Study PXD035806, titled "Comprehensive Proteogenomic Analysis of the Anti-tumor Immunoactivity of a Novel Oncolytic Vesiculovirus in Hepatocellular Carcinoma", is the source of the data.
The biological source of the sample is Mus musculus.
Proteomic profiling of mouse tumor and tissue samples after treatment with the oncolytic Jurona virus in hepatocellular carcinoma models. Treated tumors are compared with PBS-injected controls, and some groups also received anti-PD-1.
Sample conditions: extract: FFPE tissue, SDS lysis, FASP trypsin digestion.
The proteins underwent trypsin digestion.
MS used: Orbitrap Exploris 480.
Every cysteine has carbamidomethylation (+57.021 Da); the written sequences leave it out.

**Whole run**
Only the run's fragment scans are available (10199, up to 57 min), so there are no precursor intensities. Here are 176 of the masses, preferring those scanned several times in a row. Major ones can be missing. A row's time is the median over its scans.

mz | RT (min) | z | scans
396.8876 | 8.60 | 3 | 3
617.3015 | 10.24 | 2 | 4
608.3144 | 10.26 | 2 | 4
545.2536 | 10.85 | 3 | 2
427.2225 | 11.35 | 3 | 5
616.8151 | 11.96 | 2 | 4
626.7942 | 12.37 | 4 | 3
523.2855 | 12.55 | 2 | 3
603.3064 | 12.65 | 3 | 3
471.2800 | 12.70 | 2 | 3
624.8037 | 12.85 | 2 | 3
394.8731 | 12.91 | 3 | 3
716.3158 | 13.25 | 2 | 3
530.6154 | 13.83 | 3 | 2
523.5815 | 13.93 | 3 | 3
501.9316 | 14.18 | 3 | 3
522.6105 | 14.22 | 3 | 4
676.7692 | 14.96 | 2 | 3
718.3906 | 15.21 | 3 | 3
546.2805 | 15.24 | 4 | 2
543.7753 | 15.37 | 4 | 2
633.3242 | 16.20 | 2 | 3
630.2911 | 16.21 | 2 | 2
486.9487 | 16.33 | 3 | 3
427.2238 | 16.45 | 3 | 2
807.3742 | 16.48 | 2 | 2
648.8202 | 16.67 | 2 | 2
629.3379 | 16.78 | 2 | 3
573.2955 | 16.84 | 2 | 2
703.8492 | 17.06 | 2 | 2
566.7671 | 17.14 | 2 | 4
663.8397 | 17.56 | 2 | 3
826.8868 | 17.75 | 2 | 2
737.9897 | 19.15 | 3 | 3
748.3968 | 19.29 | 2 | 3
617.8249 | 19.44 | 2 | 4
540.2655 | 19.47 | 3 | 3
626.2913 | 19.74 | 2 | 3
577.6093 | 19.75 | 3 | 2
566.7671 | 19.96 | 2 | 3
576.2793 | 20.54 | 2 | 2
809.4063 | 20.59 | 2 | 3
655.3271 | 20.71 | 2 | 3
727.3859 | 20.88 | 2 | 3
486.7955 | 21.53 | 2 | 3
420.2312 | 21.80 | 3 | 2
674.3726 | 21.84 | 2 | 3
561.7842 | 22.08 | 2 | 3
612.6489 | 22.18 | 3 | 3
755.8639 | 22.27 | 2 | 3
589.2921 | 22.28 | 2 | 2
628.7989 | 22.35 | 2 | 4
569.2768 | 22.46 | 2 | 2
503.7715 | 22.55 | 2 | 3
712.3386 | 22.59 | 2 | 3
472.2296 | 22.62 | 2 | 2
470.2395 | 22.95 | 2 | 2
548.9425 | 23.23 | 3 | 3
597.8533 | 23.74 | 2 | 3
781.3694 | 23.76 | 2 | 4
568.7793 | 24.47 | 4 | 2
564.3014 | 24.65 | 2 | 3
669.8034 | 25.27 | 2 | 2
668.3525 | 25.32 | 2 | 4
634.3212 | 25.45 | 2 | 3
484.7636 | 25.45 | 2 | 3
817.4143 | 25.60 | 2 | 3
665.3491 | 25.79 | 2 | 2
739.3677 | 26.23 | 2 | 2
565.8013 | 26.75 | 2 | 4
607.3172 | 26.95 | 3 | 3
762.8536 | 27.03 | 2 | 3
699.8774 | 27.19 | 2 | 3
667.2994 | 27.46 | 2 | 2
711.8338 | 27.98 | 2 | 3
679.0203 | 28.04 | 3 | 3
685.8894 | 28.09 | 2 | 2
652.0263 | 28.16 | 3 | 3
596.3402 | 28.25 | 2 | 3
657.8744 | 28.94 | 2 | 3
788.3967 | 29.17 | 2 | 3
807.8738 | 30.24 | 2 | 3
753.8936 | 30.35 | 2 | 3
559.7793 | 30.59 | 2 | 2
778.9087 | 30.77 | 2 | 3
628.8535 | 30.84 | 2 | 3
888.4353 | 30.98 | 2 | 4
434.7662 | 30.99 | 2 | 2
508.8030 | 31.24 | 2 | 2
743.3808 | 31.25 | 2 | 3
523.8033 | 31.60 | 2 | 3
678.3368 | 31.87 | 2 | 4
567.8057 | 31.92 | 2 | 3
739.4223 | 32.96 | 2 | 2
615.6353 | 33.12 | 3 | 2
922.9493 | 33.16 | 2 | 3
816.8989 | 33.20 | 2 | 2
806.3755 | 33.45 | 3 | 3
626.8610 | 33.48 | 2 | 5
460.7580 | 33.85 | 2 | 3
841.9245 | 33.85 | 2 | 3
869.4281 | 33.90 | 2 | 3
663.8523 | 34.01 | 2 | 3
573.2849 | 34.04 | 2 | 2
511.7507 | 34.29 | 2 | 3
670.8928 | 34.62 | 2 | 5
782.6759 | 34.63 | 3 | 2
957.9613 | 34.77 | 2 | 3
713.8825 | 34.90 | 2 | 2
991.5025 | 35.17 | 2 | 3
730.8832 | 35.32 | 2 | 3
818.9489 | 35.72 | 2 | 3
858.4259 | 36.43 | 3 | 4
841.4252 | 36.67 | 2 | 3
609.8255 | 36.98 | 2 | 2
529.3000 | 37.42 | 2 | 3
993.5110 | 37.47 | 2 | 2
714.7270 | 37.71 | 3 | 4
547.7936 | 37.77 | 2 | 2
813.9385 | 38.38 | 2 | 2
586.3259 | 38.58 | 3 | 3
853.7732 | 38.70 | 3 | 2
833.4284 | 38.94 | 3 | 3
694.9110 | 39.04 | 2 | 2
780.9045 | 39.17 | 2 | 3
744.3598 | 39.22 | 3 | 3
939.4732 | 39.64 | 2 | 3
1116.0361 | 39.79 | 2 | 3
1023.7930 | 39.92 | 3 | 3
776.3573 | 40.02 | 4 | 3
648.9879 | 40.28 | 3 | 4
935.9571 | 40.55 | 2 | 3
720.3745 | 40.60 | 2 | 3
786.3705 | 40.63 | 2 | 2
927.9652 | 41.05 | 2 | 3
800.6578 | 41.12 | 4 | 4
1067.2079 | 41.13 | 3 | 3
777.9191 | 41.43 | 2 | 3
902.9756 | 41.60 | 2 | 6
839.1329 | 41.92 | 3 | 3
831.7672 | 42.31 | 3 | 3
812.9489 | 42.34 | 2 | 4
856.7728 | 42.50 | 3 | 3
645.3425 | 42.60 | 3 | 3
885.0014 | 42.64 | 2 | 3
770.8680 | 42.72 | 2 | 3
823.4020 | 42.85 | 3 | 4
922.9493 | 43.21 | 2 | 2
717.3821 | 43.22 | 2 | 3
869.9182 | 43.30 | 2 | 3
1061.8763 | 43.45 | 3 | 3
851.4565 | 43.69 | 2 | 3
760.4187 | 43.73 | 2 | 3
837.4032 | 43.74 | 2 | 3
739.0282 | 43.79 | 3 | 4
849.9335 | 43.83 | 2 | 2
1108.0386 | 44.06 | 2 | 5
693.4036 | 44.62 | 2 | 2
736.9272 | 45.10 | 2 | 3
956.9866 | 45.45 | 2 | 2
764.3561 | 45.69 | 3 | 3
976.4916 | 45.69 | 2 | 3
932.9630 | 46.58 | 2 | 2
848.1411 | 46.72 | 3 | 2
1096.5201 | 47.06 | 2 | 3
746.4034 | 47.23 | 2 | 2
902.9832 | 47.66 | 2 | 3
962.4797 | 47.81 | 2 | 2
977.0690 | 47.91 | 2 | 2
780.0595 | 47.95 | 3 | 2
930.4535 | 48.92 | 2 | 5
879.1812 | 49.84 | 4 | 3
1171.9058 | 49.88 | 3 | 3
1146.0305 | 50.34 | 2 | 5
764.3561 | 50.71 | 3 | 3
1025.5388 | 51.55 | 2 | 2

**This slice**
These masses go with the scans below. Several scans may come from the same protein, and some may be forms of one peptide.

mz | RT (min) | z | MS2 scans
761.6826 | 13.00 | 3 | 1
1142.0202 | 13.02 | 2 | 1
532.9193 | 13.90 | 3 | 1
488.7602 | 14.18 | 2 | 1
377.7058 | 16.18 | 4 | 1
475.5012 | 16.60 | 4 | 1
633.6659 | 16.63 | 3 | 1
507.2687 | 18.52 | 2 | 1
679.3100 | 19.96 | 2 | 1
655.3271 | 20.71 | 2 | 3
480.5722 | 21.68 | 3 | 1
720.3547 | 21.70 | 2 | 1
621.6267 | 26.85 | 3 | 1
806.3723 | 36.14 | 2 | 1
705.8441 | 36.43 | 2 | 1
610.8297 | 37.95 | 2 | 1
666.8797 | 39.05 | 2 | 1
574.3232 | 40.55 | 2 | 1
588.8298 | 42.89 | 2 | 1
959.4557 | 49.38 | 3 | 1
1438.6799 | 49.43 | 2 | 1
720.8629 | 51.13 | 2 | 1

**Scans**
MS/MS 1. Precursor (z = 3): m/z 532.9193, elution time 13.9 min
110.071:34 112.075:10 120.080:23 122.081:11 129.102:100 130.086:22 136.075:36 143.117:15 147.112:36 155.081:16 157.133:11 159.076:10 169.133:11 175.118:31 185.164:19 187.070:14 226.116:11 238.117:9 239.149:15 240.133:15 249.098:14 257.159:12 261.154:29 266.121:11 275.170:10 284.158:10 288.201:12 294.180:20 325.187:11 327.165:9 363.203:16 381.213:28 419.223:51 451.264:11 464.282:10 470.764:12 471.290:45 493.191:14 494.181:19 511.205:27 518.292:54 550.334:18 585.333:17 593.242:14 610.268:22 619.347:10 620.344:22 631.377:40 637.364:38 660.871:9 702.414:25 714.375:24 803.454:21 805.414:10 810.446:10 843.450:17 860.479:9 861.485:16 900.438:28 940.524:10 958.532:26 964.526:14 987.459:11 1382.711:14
Fragment ions: 147.112: y(1); 261.154: y(2); 471.290: y(4); 585.333: y(5); 714.375: y(6); 900.438: y(8); 987.459: y(9); 266.121: b(2); 511.205: b(4); 610.268: b(5); 129.102: y(1)-H2O; 130.086: y(1)-NH3; 249.098: b(2)-NH3; 493.191: b(4)-H2O; 494.181: b(4)-NH3; 593.242: b(5)-NH3; 325.187: int. NPL; 110.071: imm H
Best hit: QHMNVSGEENPLNK
Probability: 99%

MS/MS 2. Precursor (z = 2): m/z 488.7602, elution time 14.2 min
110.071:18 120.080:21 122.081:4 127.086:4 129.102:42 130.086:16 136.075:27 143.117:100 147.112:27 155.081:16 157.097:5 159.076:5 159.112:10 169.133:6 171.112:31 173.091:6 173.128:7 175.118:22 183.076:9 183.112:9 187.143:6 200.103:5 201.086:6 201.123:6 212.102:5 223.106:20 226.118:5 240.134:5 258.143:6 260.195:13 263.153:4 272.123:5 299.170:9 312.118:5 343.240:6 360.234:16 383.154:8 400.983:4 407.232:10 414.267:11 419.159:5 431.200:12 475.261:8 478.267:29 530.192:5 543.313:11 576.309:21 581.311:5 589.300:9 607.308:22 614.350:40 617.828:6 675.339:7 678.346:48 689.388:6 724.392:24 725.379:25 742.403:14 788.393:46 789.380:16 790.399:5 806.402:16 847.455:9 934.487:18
Fragment ions: 147.112: y(1); 260.195: y(2); 407.232: y(3); 478.267: y(4); 607.308: y(5); 678.346: y(6); 806.402: y(7); 171.112: b(2); 299.170: b(3); 129.102: y(1)-H2O; 130.086: y(1)-NH3; 414.267: y(4)-CH4SO; 543.313: y(5)-CH4SO; 589.300: y(5)-H2O; 614.350: y(6)-CH4SO; 742.403: y(7)-CH4SO; 788.393: y(7)-H2O; 789.380: y(7)-NH3; 143.117: a(2); 173.091: int. AE-CO; 183.076: int. AE-H2O; 200.103: int. QA; 201.086: int. AE; 272.123: int. AEA; 419.159: int. AEAM(ox)
Best hit: GLQAEAM(ox)LK
Probability: 99%

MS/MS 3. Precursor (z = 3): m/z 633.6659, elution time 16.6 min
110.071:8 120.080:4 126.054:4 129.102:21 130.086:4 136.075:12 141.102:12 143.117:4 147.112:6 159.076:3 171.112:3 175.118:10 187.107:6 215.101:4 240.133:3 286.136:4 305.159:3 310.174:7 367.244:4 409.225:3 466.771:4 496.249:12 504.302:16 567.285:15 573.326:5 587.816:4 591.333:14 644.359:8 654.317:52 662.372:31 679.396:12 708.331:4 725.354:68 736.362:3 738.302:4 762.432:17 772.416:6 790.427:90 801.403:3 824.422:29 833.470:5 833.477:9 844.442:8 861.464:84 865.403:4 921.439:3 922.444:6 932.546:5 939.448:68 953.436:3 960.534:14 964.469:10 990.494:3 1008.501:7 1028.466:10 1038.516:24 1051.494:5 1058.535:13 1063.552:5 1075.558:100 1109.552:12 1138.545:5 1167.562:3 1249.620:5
Fragment ions: 175.118: y(1); 496.249: y(4); 567.285: y(5); 654.317: y(6); 725.354: y(7); 824.422: y(8); 939.448: y(9); 1038.516: y(10); 1109.552: y(11); 367.244: b(3); 504.302: b(4); 591.333: b(5); 662.372: b(6); 790.427: b(7); 861.464: b(8); 960.534: b(9); 1075.558: b(10); 587.816: b(11)²⁺; 305.159: y(2)-NH3; 708.331: y(7)-NH3; 921.439: y(9)-H2O; 573.326: b(5)-H2O; 644.359: b(6)-H2O; 772.416: b(7)-H2O; 844.442: b(8)-NH3; 1058.535: b(10)-NH3; 762.432: a(7); 833.470: a(8); 143.117: int. AV-CO; 159.076: int. SA; 171.112: int. AV; 187.107: int. VD-CO; 215.101: int. VD; 286.136: int. AVD; 110.071: imm H; 120.080: imm F
Best hit: RPLHSAQAVDVASASSFR
Probability: 99%

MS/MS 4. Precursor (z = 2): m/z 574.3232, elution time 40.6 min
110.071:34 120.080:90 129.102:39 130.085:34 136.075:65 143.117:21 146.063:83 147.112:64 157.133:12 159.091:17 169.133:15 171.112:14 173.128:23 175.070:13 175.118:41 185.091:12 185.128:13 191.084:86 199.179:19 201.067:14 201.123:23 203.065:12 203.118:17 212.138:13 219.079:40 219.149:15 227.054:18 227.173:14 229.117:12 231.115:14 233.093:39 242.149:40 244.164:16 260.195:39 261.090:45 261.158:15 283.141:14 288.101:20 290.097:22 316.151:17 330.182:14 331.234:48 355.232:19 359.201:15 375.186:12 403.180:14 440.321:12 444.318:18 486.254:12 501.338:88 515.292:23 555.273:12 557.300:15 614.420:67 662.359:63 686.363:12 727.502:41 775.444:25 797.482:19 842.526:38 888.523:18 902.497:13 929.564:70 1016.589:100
Fragment ions: 147.112: y(1); 260.195: y(2); 331.234: y(3); 444.318: y(4); 501.338: y(5); 614.420: y(6); 727.502: y(7); 842.526: y(8); 929.564: y(9); 1016.589: y(10); 219.079: b(2); 129.102: y(1)-H2O; 130.085: y(1)-NH3; 201.067: b(2)-H2O; 288.101: b(3)-H2O; 191.084: a(2); 242.149: int. GLA; 290.097: int. SSD; 316.151: int. SDL; 355.232: int. LGLA; 403.180: int. SSDL
Best hit: MSSDLLGLALK
Probability: 99%

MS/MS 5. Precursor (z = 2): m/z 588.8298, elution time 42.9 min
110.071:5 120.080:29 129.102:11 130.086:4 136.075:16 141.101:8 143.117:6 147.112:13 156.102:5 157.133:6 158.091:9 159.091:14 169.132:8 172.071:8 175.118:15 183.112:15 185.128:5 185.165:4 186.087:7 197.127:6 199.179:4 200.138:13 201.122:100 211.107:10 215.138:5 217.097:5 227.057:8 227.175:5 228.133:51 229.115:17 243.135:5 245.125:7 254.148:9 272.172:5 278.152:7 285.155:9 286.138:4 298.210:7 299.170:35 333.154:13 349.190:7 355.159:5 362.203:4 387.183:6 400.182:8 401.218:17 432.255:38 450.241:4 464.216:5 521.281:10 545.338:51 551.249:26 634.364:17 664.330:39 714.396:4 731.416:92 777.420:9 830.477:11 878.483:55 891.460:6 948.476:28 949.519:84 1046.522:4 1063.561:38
Fragment ions: 175.118: y(1); 432.255: y(4); 545.338: y(5); 731.416: y(6); 878.483: y(7); 949.519: y(8); 1063.561: y(9); 228.133: b(2); 299.170: b(3); 158.091: y(1)-NH3; 245.125: y(2)-NH3; 714.396: y(6)-NH3; 211.107: b(2)-NH3; 200.138: a(2); 183.112: int. LS-H2O; 186.087: int. NA; 201.122: int. LS; 333.154: int. NAF; 120.080: imm F; 159.091: imm W
Best hit: INAFWIGLSR
Probability: 99%
Probable co-eluting peptide: DIGNIISDAMK (2+, m/z 588.80): 147.112: y(1); 229.115: b(2); 278.152: y(2); 286.138: b(3); 349.190: y(3); 400.182: b(4); 464.216: y(4); 551.249: y(5); 664.330: y(6); 891.460: y(8); 948.476: y(9)

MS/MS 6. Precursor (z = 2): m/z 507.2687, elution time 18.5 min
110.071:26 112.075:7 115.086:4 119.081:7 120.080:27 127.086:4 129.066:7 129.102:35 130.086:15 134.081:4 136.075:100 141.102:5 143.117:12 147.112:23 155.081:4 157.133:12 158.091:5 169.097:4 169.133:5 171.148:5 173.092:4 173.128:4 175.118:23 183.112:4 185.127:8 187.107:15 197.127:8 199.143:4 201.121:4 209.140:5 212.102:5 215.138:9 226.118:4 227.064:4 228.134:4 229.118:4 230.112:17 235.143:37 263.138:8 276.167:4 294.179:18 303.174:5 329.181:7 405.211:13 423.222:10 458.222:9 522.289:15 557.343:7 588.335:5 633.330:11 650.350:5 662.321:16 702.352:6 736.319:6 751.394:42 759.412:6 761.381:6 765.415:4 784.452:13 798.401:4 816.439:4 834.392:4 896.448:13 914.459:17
Fragment ions: 147.112: y(1); 294.179: y(2); 423.222: y(3); 522.289: y(4); 650.350: y(5); 751.394: y(6); 914.459: y(7); 263.138: b(2); 129.102: y(1)-H2O; 130.086: y(1)-NH3; 405.211: y(3)-H2O; 896.448: y(7)-H2O; 235.143: a(2); 201.121: int. VE-CO; 212.102: int. TQ-H2O; 228.134: int. QV; 229.118: int. VE; 230.112: int. TQ; 329.181: int. TQV; 458.222: int. TQVE; 120.080: imm F; 136.075: imm Y
Best hit: VYTQVEFK
Probability: 99%

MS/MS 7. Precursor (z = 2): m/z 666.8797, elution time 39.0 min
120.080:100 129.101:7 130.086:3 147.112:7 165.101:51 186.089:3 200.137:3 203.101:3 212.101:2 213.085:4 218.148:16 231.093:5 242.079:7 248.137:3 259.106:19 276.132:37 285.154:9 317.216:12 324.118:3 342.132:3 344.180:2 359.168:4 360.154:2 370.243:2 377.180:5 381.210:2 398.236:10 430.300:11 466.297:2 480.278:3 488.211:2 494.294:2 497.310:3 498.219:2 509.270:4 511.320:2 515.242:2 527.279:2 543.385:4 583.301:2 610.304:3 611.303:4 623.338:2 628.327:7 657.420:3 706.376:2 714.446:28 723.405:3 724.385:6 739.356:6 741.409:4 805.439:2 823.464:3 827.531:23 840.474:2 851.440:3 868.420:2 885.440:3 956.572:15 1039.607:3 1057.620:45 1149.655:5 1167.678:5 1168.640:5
Fragment ions: 147.112: y(1); 218.148: y(2); 317.216: y(3); 430.300: y(4); 543.385: y(5); 657.420: y(6); 714.446: y(7); 827.531: y(8); 956.572: y(9); 1057.620: y(10); 276.132: b(2); 377.180: b(3); 129.101: y(1)-H2O; 130.086: y(1)-NH3; 200.137: y(2)-H2O; 1039.607: y(10)-H2O; 259.106: b(2)-NH3; 359.168: b(3)-H2O; 360.154: b(3)-NH3; 488.211: b(4)-H2O; 885.440: b(8)-H2O; 1168.640: b(11)-H2O; 248.137: a(2); 285.154: int. LGN; 344.180: int. TEL; 398.236: int. LGNL; 120.080: imm F
Best hit: FQTELGNLLVAK
Probability: 99%

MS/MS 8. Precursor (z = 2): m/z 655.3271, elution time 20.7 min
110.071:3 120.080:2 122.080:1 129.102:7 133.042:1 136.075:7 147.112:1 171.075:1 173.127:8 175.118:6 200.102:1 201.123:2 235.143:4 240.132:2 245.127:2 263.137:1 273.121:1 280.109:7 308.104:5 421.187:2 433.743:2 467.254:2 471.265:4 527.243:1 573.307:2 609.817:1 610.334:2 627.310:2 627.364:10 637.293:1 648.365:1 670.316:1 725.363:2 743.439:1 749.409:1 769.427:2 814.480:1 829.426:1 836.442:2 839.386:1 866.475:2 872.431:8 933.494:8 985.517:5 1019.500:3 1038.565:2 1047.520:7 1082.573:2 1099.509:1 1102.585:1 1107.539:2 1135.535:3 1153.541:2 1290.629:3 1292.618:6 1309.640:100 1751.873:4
Fragment ions: 175.118: y(1); 471.265: y(4); 627.364: y(5); 308.104: b(2); 421.187: b(3); 839.386: b(6); 1135.535: b(9); 610.334: y(5)-NH3; 725.363: y(6)-NH3; 872.431: y(7)-NH3; 985.517: y(8)-NH3; 133.042: a(1); 280.109: a(2); 1107.539: a(9); 1309.640: precursor; 120.080: imm F
Best hit: CFIFDRPAQR
Probability: 99%
Probable co-eluting peptide: VNPFRPGDSEPPVAAGAQR (3+, m/z 655.67): 573.307: y(6); 769.427: y(8); 866.475: y(9); 1099.509: b(10); 1751.873: y(17)

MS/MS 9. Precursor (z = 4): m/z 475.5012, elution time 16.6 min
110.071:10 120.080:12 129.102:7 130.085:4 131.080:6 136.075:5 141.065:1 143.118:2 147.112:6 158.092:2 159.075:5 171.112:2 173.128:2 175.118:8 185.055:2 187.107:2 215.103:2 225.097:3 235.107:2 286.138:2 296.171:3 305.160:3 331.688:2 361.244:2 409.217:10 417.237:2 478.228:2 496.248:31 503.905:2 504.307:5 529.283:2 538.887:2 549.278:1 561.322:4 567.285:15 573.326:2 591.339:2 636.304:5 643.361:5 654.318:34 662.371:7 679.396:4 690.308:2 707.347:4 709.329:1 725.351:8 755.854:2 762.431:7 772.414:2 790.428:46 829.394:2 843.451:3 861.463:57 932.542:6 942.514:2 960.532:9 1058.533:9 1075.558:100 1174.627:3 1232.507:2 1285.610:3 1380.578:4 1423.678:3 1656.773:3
The same neutral mass as scan 3, at another charge and at about the same time. The peaks in common include scan 3's b(8), b(9), b(10), y(1), y(4), y(5), y(6) and y(7).
Fragment ions: 175.118: y(1); 409.217: y(3); 496.248: y(4); 567.285: y(5); 654.318: y(6); 725.351: y(7); 549.278: y(16)³⁺; 591.339: b(5); 296.171: b(5)²⁺; 662.371: b(6); 331.688: b(6)²⁺; 790.428: b(7); 861.463: b(8); 960.532: b(9); 1075.558: b(10); 1174.627: b(11); 158.092: y(1)-NH3; 305.160: y(2)-NH3; 636.304: y(6)-H2O; 707.347: y(7)-H2O; 573.326: b(5)-H2O; 772.414: b(7)-H2O; 843.451: b(8)-H2O; 942.514: b(9)-H2O; 1058.533: b(10)-NH3; 529.283: b(10)-H2O²⁺; 762.431: a(7); 932.542: a(9); 131.080: int. SA-CO; 141.065: int. SA-H2O; 143.118: int. AV-CO; 159.075: int. SA; 171.112: int. AV; 187.107: int. VD-CO; 215.103: int. VD; 225.097: int. HS; 235.107: int. SF; 286.138: int. AVD; 110.071: imm H; 120.080: imm F
Best hit: RPLHSAQAVDVASASSFR
Probability: 99%

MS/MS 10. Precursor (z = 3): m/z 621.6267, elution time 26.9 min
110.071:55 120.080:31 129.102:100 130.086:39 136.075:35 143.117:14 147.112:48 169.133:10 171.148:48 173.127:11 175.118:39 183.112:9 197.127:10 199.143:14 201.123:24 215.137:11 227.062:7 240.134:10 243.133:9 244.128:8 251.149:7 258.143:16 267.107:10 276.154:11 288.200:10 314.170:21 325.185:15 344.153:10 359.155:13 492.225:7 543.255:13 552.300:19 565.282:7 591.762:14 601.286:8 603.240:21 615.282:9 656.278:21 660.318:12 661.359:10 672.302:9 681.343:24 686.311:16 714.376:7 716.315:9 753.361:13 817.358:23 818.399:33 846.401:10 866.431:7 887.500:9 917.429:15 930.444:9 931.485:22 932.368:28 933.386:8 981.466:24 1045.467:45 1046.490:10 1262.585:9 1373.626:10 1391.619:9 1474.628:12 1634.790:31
Fragment ions: 147.112: y(1); 276.154: y(2); 552.300: y(4); 681.343: y(5); 818.399: y(6); 931.485: y(7); 1262.585: y(10); 1391.619: y(11); 244.128: b(2); 359.155: b(3); 601.286: b(5); 716.315: b(6); 817.358: b(7); 932.368: b(8); 1045.467: b(9); 591.762: b(10)²⁺; 656.278: b(11)²⁺; 1474.628: b(12); 129.102: y(1)-H2O; 130.086: y(1)-NH3; 258.143: y(2)-H2O; 565.282: y(9)-H2O²⁺; 1373.626: y(11)-H2O; 215.137: int. LE-CO; 243.133: int. LE; 251.149: int. IH; 267.107: int. HE; 543.255: int. IHEY; 110.071: imm H; 136.075: imm Y
Best hit: KDDLEDTDIHEYLEK
Probability: 99%

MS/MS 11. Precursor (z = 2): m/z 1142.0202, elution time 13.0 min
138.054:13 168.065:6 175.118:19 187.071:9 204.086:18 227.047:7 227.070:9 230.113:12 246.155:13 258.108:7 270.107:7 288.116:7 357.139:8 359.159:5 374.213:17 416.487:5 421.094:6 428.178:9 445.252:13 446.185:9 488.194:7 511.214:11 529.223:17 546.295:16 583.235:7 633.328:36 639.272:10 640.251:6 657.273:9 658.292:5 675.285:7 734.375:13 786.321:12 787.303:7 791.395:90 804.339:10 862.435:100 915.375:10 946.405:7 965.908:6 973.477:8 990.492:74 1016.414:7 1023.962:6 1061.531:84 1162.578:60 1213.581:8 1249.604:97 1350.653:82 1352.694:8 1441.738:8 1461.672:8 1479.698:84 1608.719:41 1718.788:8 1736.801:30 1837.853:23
Fragment ions: 175.118: y(1); 246.155: y(2); 374.213: y(3); 445.252: y(4); 546.295: y(5); 633.328: y(6); 734.375: y(7); 791.395: y(8); 862.435: y(9); 990.492: y(10); 1061.531: y(11); 1162.578: y(12); 1249.604: y(13); 1350.653: y(14); 1479.698: y(15); 1736.801: y(17); 1837.853: y(18); 187.071: b(2); 288.116: b(3); 446.185: b(5); 675.285: b(7); 804.339: b(8); 973.477: y(10)-NH3; 1461.672: y(15)-H2O; 1718.788: y(17)-H2O; 270.107: b(3)-H2O; 357.139: b(4)-H2O; 428.178: b(5)-H2O; 529.223: b(6)-H2O; 657.273: b(7)-H2O; 786.321: b(8)-H2O; 787.303: b(8)-NH3; 915.375: b(9)-H2O; 1016.414: b(10)-H2O; 230.113: int. TQ; 258.108: int. QE; 488.194: int. TQEE
Best hit: GETSATQEETSTAQAGTSTAQAR
Probability: 99%

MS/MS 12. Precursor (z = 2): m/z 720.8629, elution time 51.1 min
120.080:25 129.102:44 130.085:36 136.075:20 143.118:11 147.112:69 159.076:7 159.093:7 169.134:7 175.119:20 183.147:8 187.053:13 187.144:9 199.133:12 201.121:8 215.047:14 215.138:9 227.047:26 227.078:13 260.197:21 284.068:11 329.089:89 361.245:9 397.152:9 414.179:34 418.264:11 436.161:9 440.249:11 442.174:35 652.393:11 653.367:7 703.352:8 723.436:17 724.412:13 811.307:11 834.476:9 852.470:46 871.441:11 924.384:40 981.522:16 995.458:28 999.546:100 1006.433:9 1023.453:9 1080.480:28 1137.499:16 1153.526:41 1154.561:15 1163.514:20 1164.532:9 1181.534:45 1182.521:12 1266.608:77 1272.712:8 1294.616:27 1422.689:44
Fragment ions: 147.112: y(1); 260.197: y(2); 361.245: y(3); 418.264: y(4); 1023.453: b(8); 1080.480: b(9); 1181.534: b(10); 1294.616: b(11); 129.102: y(1)-H2O; 130.085: y(1)-NH3; 1006.433: b(8)-NH3; 1163.514: b(10)-H2O; 995.458: a(8); 1153.526: a(10); 1266.608: a(11)
Best hit: M(ox)TEQM(ox)TLRGTLK
Probability: 70%

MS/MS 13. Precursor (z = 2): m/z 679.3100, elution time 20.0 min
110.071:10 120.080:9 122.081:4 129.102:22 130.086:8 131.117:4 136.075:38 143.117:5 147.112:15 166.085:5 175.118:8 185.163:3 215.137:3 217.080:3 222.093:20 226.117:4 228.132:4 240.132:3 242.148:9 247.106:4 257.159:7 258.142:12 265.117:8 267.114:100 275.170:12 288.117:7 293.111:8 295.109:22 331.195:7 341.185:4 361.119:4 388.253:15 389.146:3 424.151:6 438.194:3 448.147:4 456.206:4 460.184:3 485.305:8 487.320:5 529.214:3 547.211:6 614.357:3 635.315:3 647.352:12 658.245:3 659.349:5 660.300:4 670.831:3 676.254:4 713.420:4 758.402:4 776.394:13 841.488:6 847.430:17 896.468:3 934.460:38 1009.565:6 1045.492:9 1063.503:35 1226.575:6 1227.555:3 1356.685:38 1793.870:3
Fragment ions: 147.112: y(1); 275.170: y(2); 388.253: y(3); 487.320: y(4); 647.352: y(5); 776.394: y(6); 847.430: y(7); 934.460: y(8); 1063.503: y(9); 1226.575: y(10); 295.109: b(2); 424.151: b(3); 129.102: y(1)-H2O; 130.086: y(1)-NH3; 257.159: y(2)-H2O; 258.142: y(2)-NH3; 1045.492: y(9)-H2O; 267.114: a(2); 217.080: int. ES; 242.148: int. IQ; 265.117: int. YE-CO; 288.117: int. ESA; 293.111: int. YE; 389.146: int. ECV; 448.147: int. SAEC; 460.184: int. AECV; 136.075: imm Y
Best hit: MYESAECVIQK
Probability: 99%

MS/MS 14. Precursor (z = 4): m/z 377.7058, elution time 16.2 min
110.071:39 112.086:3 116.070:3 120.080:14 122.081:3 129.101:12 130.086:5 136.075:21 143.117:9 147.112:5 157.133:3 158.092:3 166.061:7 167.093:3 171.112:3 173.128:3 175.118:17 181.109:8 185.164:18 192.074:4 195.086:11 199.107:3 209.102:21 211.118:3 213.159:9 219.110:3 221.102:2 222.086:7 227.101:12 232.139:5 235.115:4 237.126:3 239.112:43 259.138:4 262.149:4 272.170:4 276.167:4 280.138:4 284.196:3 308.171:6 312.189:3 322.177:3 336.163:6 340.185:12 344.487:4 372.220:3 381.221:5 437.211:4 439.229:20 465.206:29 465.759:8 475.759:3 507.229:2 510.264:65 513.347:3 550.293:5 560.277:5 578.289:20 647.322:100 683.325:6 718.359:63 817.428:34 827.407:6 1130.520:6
Fragment ions: 175.118: y(1); 276.167: y(2); 439.229: y(3); 510.264: y(4); 647.322: y(5); 718.359: y(6); 817.428: y(7); 465.759: y(8)²⁺; 239.112: b(2); 336.163: b(3); 465.206: b(4); 578.289: b(5); 158.092: y(1)-NH3; 259.138: y(2)-NH3; 221.102: b(2)-H2O; 560.277: b(5)-H2O; 211.118: a(2); 308.171: a(3); 437.211: a(4); 550.293: a(5); 143.117: int. VA-CO; 171.112: int. VA; 181.109: int. AH-CO; 185.164: int. LV-CO; 199.107: int. PE-CO; 209.102: int. AH; 213.159: int. LV; 227.101: int. PE; 280.138: int. AHA; 284.196: int. LVA; 322.177: int. PEL-H2O; 340.185: int. PEL; 110.071: imm H; 112.086: imm R-NH3; 136.075: imm Y
Best hit: THPELLVAHAYTR
Probability: 99%

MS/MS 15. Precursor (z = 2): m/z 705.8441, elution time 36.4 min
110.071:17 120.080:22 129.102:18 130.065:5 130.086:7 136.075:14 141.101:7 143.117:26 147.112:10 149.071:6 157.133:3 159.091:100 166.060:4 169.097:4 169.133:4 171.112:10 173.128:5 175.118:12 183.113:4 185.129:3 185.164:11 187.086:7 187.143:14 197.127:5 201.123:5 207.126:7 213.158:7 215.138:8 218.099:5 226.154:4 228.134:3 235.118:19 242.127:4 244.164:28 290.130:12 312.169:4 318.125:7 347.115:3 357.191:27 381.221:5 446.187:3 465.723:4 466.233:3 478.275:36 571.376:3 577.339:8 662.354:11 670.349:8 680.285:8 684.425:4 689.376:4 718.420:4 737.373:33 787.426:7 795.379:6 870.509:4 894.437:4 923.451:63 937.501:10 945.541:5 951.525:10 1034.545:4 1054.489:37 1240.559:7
Fragment ions: 147.112: y(1); 244.164: y(2); 381.221: y(3); 478.275: y(4); 577.339: y(5); 737.373: y(6); 923.451: y(7); 1054.489: y(8); 1240.559: y(9); 171.112: b(2); 357.191: b(3); 129.102: y(1)-H2O; 130.086: y(1)-NH3; 226.154: y(2)-H2O; 143.117: a(2); 169.133: int. VP-CO; 197.127: int. VP; 235.118: int. PH; 290.130: int. WM-CO; 318.125: int. WM; 347.115: int. WC; 110.071: imm H; 159.091: imm W
Best hit: GIWMWCVPHPK
Probability: 99%

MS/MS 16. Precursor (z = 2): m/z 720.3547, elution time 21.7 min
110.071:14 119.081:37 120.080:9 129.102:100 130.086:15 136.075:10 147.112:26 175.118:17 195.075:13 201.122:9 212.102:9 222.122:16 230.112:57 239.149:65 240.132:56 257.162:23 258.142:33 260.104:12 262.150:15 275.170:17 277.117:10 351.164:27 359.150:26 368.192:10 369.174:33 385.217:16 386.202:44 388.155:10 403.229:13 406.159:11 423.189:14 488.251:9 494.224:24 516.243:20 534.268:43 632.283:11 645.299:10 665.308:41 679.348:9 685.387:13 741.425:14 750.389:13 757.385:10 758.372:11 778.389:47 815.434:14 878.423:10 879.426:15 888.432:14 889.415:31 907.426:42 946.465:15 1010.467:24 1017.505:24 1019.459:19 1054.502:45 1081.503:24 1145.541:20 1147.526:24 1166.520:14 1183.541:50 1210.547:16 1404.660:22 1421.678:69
Fragment ions: 147.112: y(1); 275.170: y(2); 403.229: y(3); 534.268: y(4); 665.308: y(5); 778.389: y(6); 907.426: y(7); 1054.502: y(8); 1183.541: y(9); 257.162: b(2); 386.202: b(3); 129.102: y(1)-H2O; 130.086: y(1)-NH3; 258.142: y(2)-NH3; 385.217: y(3)-H2O; 1166.520: y(9)-NH3; 239.149: b(2)-H2O; 240.132: b(2)-NH3; 368.192: b(3)-H2O; 369.174: b(3)-NH3; 516.243: b(4)-NH3; 757.385: b(6)-H2O; 758.372: b(6)-NH3; 888.432: b(7)-H2O; 889.415: b(7)-NH3; 1019.459: b(8)-H2O; 1147.526: b(9)-H2O; 260.104: int. MQ; 277.117: int. EF; 406.159: int. EFE; 120.080: imm F
Best hit: QKEFELMMQQK
Probability: 99%

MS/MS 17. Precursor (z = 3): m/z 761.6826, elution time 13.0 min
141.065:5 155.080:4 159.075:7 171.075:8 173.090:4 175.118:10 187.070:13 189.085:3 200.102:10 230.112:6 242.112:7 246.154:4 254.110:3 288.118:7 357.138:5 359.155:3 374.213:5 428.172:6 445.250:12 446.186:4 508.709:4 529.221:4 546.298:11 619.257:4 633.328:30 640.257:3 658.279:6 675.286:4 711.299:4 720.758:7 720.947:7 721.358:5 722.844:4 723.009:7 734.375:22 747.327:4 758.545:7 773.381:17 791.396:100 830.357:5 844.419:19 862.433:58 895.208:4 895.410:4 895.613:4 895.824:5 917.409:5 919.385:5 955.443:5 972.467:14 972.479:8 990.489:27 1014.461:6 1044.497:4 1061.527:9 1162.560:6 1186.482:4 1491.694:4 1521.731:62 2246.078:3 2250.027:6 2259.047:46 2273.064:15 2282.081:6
The same neutral mass as scan 11, in a different charge state and at about the same time. Recurring here: that scan's y(4), y(5), y(6), y(7), y(8), y(9), y(10) and y(11).
Fragment ions: 175.118: y(1); 246.154: y(2); 374.213: y(3); 445.250: y(4); 546.298: y(5); 633.328: y(6); 734.375: y(7); 791.396: y(8); 862.433: y(9); 990.489: y(10); 1061.527: y(11); 187.070: b(2); 288.118: b(3); 446.186: b(5); 675.286: b(7); 773.381: y(8)-H2O; 844.419: y(9)-H2O; 972.479: y(10)-H2O; 1044.497: y(11)-NH3; 357.138: b(4)-H2O; 428.172: b(5)-H2O; 529.221: b(6)-H2O; 159.075: a(2); 155.080: int. AT-H2O; 171.075: int. TS-H2O; 173.090: int. AT; 189.085: int. TS; 200.102: int. AQ; 230.112: int. TQ; 359.155: int. TQE
Best hit: GETSATQEETSTAQAGTSTAQAR
Probability: 99%

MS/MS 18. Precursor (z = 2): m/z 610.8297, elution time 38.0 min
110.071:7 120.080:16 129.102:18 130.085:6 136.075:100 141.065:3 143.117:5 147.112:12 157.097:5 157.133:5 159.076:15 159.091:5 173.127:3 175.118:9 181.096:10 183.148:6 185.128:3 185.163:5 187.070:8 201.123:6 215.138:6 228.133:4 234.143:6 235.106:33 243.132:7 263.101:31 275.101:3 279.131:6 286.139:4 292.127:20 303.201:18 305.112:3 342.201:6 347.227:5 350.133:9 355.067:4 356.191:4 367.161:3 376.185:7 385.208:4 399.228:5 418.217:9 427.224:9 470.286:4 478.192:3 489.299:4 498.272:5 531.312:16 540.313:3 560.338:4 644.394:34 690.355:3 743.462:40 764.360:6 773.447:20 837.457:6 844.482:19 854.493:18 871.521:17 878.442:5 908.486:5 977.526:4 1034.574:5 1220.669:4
Fragment ions: 147.112: y(1); 303.201: y(3); 531.312: y(5); 644.394: y(6); 743.462: y(7); 871.521: y(8); 1034.574: y(9); 187.070: b(2); 350.133: b(3); 478.192: b(4); 129.102: y(1)-H2O; 130.085: y(1)-NH3; 854.493: y(8)-NH3; 159.076: a(2); 157.097: int. GV; 228.133: int. QV; 235.106: int. AY; 286.139: int. LDG; 292.127: int. YQ; 342.201: int. ILD; 385.208: int. LDGV; 136.075: imm Y
Best hit: DAYQVILDGVK
Probability: 99%
Probable co-eluting peptide: DFLAGGVAAAISK (2+, m/z 610.34): 234.143: y(2); 263.101: b(2); 347.227: y(3); 376.185: b(3); 489.299: y(5); 560.338: y(6); 773.447: y(9); 844.482: y(10)

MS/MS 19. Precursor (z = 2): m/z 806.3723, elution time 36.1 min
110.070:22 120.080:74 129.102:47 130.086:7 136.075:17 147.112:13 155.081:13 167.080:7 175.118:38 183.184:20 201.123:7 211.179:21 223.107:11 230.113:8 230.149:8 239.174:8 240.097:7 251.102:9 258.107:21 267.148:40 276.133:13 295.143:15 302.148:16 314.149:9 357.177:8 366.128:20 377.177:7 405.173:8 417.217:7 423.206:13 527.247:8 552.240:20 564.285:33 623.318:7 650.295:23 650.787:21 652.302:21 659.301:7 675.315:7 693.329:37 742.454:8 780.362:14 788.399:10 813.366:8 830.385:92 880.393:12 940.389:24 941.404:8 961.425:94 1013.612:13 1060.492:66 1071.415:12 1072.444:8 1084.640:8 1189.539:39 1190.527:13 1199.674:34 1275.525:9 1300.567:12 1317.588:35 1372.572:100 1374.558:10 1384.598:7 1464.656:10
Fragment ions: 175.118: y(1); 417.217: y(3); 564.285: y(4); 693.329: y(5); 830.385: y(6); 961.425: y(7); 1060.492: y(8); 1189.539: y(9); 1317.588: y(10); 659.301: y(10)²⁺; 1464.656: y(11); 295.143: b(2); 423.206: b(3); 552.240: b(4); 675.315: y(5)-H2O; 813.366: y(6)-NH3; 1300.567: y(10)-NH3; 650.295: y(10)-H2O²⁺; 650.787: y(10)-NH3²⁺; 267.148: a(2); 230.113: int. QE-CO; 240.097: int. QE-H2O; 258.107: int. QE; 276.133: int. FQ; 357.177: int. QEV; 405.173: int. FQE; 110.070: imm H; 120.080: imm F
Best hit: FFQEVMHEFQNR
Probability: 99%

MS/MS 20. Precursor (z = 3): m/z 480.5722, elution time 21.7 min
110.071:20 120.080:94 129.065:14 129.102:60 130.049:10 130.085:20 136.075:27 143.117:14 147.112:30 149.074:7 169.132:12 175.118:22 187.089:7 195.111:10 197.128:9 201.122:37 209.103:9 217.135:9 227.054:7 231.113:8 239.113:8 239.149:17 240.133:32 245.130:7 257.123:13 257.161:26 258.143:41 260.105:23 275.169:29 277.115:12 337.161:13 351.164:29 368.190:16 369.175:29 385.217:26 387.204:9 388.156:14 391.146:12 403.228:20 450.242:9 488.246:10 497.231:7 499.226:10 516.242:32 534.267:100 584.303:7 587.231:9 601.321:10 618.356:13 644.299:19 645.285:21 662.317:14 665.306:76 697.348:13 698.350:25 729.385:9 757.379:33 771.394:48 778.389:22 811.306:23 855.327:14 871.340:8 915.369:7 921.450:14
Same neutral mass as scan 16, at another charge and at about the same time. The peaks in common include scan 16's b(2), y(1), y(2), y(3), y(4), y(5) and y(6).
Fragment ions: 147.112: y(1); 275.169: y(2); 403.228: y(3); 534.267: y(4); 665.306: y(5); 778.389: y(6); 257.161: b(2); 662.317: b(5); 129.102: y(1)-H2O; 130.085: y(1)-NH3; 258.143: y(2)-NH3; 385.217: y(3)-H2O; 239.149: b(2)-H2O; 240.133: b(2)-NH3; 120.080: b(2)-H2O²⁺; 368.190: b(3)-H2O; 369.175: b(3)-NH3; 516.242: b(4)-NH3; 644.299: b(5)-H2O; 645.285: b(5)-NH3; 757.379: b(6)-H2O; 217.135: int. LM-CO; 245.130: int. LM; 257.123: int. QQ; 260.105: int. MQ; 277.115: int. EF; 391.146: int. MMQ
Best hit: QKEFELMMQQK
Probability: 99%

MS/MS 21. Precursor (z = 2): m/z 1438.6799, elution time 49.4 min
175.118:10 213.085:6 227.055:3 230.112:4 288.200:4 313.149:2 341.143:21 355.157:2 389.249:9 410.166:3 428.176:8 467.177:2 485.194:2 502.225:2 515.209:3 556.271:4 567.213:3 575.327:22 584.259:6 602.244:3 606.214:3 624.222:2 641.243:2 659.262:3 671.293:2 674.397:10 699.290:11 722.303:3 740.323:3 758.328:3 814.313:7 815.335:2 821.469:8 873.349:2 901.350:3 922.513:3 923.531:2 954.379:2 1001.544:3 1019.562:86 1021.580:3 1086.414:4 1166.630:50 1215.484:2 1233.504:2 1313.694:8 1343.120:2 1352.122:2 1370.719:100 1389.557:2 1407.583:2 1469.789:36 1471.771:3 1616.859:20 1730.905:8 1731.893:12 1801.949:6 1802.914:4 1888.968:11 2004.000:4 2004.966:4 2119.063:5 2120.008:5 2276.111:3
Fragment ions: 175.118: y(1); 288.200: y(2); 389.249: y(3); 575.327: y(4); 674.397: y(5); 821.469: y(6); 922.513: y(7); 1019.562: y(8); 1166.630: y(9); 1313.694: y(10); 1370.719: y(11); 1469.789: y(12); 1616.859: y(13); 1730.905: y(14); 1801.949: y(15); 1888.968: y(16); 2004.000: y(17); 515.209: b(5); 602.244: b(6); 659.262: b(7); 758.328: b(8); 873.349: b(9); 1407.583: b(14); 1001.544: y(8)-H2O; 1343.120: y(24)-NH3²⁺; 641.243: b(7)-H2O; 740.323: b(8)-H2O; 1389.557: b(14)-H2O; 213.085: int. PD; 341.143: int. PDQ; 428.176: int. SPDQ; 485.194: int. PDQSG
Best hit: SSPDQSGVDDSANFVGFFPTFVWTLR
Probability: 99%

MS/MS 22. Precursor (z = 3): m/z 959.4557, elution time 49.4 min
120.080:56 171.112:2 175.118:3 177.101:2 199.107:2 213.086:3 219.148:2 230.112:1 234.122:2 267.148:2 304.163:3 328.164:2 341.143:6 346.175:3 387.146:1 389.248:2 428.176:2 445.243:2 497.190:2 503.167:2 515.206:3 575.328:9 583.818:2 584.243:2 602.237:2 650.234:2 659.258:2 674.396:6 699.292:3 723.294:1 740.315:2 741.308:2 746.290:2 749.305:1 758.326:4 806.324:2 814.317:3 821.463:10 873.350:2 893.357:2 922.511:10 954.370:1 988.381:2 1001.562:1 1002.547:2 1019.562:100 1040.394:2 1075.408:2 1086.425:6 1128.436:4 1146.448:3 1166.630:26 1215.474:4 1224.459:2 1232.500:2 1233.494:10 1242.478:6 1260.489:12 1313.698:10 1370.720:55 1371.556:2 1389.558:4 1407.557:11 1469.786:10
Same neutral mass as scan 21, at another charge and at about the same time. The peaks in common include that scan's y(5), y(6), y(7), y(8), y(9), y(10), y(11) and y(12).
Fragment ions: 175.118: y(1); 389.248: y(3); 575.328: y(4); 674.396: y(5); 821.463: y(6); 922.511: y(7); 1019.562: y(8); 1166.630: y(9); 583.818: y(9)²⁺; 1313.698: y(10); 1370.720: y(11); 1469.786: y(12); 387.146: b(4); 515.206: b(5); 602.237: b(6); 659.258: b(7); 758.326: b(8); 873.350: b(9); 988.381: b(10); 1075.408: b(11); 1146.448: b(12); 1260.489: b(13); 1407.557: b(14); 740.315: b(8)-H2O; 741.308: b(8)-NH3; 1128.436: b(12)-H2O; 1242.478: b(13)-H2O; 1389.558: b(14)-H2O; 1232.500: a(13); 171.112: int. PT-CO; 199.107: int. PT; 213.086: int. PD; 304.163: int. FVG; 328.164: int. FPT-H2O; 341.143: int. PDQ; 346.175: int. FPT; 428.176: int. SPDQ; 445.243: int. PTFV; 120.080: imm F
Best hit: SSPDQSGVDDSANFVGFFPTFVWTLR
Probability: 99%

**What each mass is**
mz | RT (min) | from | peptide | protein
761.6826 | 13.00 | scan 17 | GETSATQEETSTAQAGTSTAQAR | Ifi204
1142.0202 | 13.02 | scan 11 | GETSATQEETSTAQAGTSTAQAR | Ifi204
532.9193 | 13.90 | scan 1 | QHMNVSGEENPLNK | Rnpep
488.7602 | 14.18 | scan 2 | GLQAEAM(ox)LK | Gbp2
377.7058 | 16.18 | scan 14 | THPELLVAHAYTR | Hmox1
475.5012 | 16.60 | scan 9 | RPLHSAQAVDVASASSFR | Rnpep
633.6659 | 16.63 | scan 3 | RPLHSAQAVDVASASSFR | Rnpep
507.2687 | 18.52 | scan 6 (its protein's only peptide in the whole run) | VYTQVEFK | Mrpl40 (rests on one peptide)
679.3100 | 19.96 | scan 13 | MYESAECVIQK | Gimap4
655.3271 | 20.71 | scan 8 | CFIFDRPAQR | Gbp2
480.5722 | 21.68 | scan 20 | QKEFELMMQQK | Gbp2
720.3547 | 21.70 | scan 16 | QKEFELMMQQK | Gbp2
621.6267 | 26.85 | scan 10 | KDDLEDTDIHEYLEK | Gimap4
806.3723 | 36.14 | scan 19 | FFQEVMHEFQNR | Gimap4
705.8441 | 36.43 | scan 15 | GIWMWCVPHPK | Gbp2 (or a close relative)
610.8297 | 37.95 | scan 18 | DAYQVILDGVK | Api5
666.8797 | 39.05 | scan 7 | FQTELGNLLVAK | Gbp2
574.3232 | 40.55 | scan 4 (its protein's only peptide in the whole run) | MSSDLLGLALK | Pcsk9 (rests on one peptide)
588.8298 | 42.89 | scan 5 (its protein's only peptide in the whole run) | INAFWIGLSR | Clec7a (rests on one peptide)
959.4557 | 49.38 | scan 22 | SSPDQSGVDDSANFVGFFPTFVWTLR | Gbp2
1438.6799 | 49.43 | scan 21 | SSPDQSGVDDSANFVGFFPTFVWTLR | Gbp2
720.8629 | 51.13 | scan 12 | M(ox)TEQM(ox)TLRGTLK (uncertain) | Rack1, if the peptide is right

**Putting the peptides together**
- Scans 1, 3 and 9: 2 peptides of Aminopeptidase B (Rnpep, Q8VCT3). These scans cover residues 15-32 and 381-394 of its 650 residues.
- Scans 2, 7, 8, 15, 16, 20, 21 and 22: 6 peptides of Guanylate-binding protein 2 (Gbp2, Q9Z0E6). These scans cover residues 77-87, 156-181, 233-242, 378-389, 452-460 and 508-518 of its 589 residues. 1 of the peptides could also come from a close relative.
- Scans 10, 13 and 19: 3 peptides of GTPase IMAP family member 4 (Gimap4, Q99JY3). These scans cover residues 156-170, 174-185 and 225-235 of its 328 residues.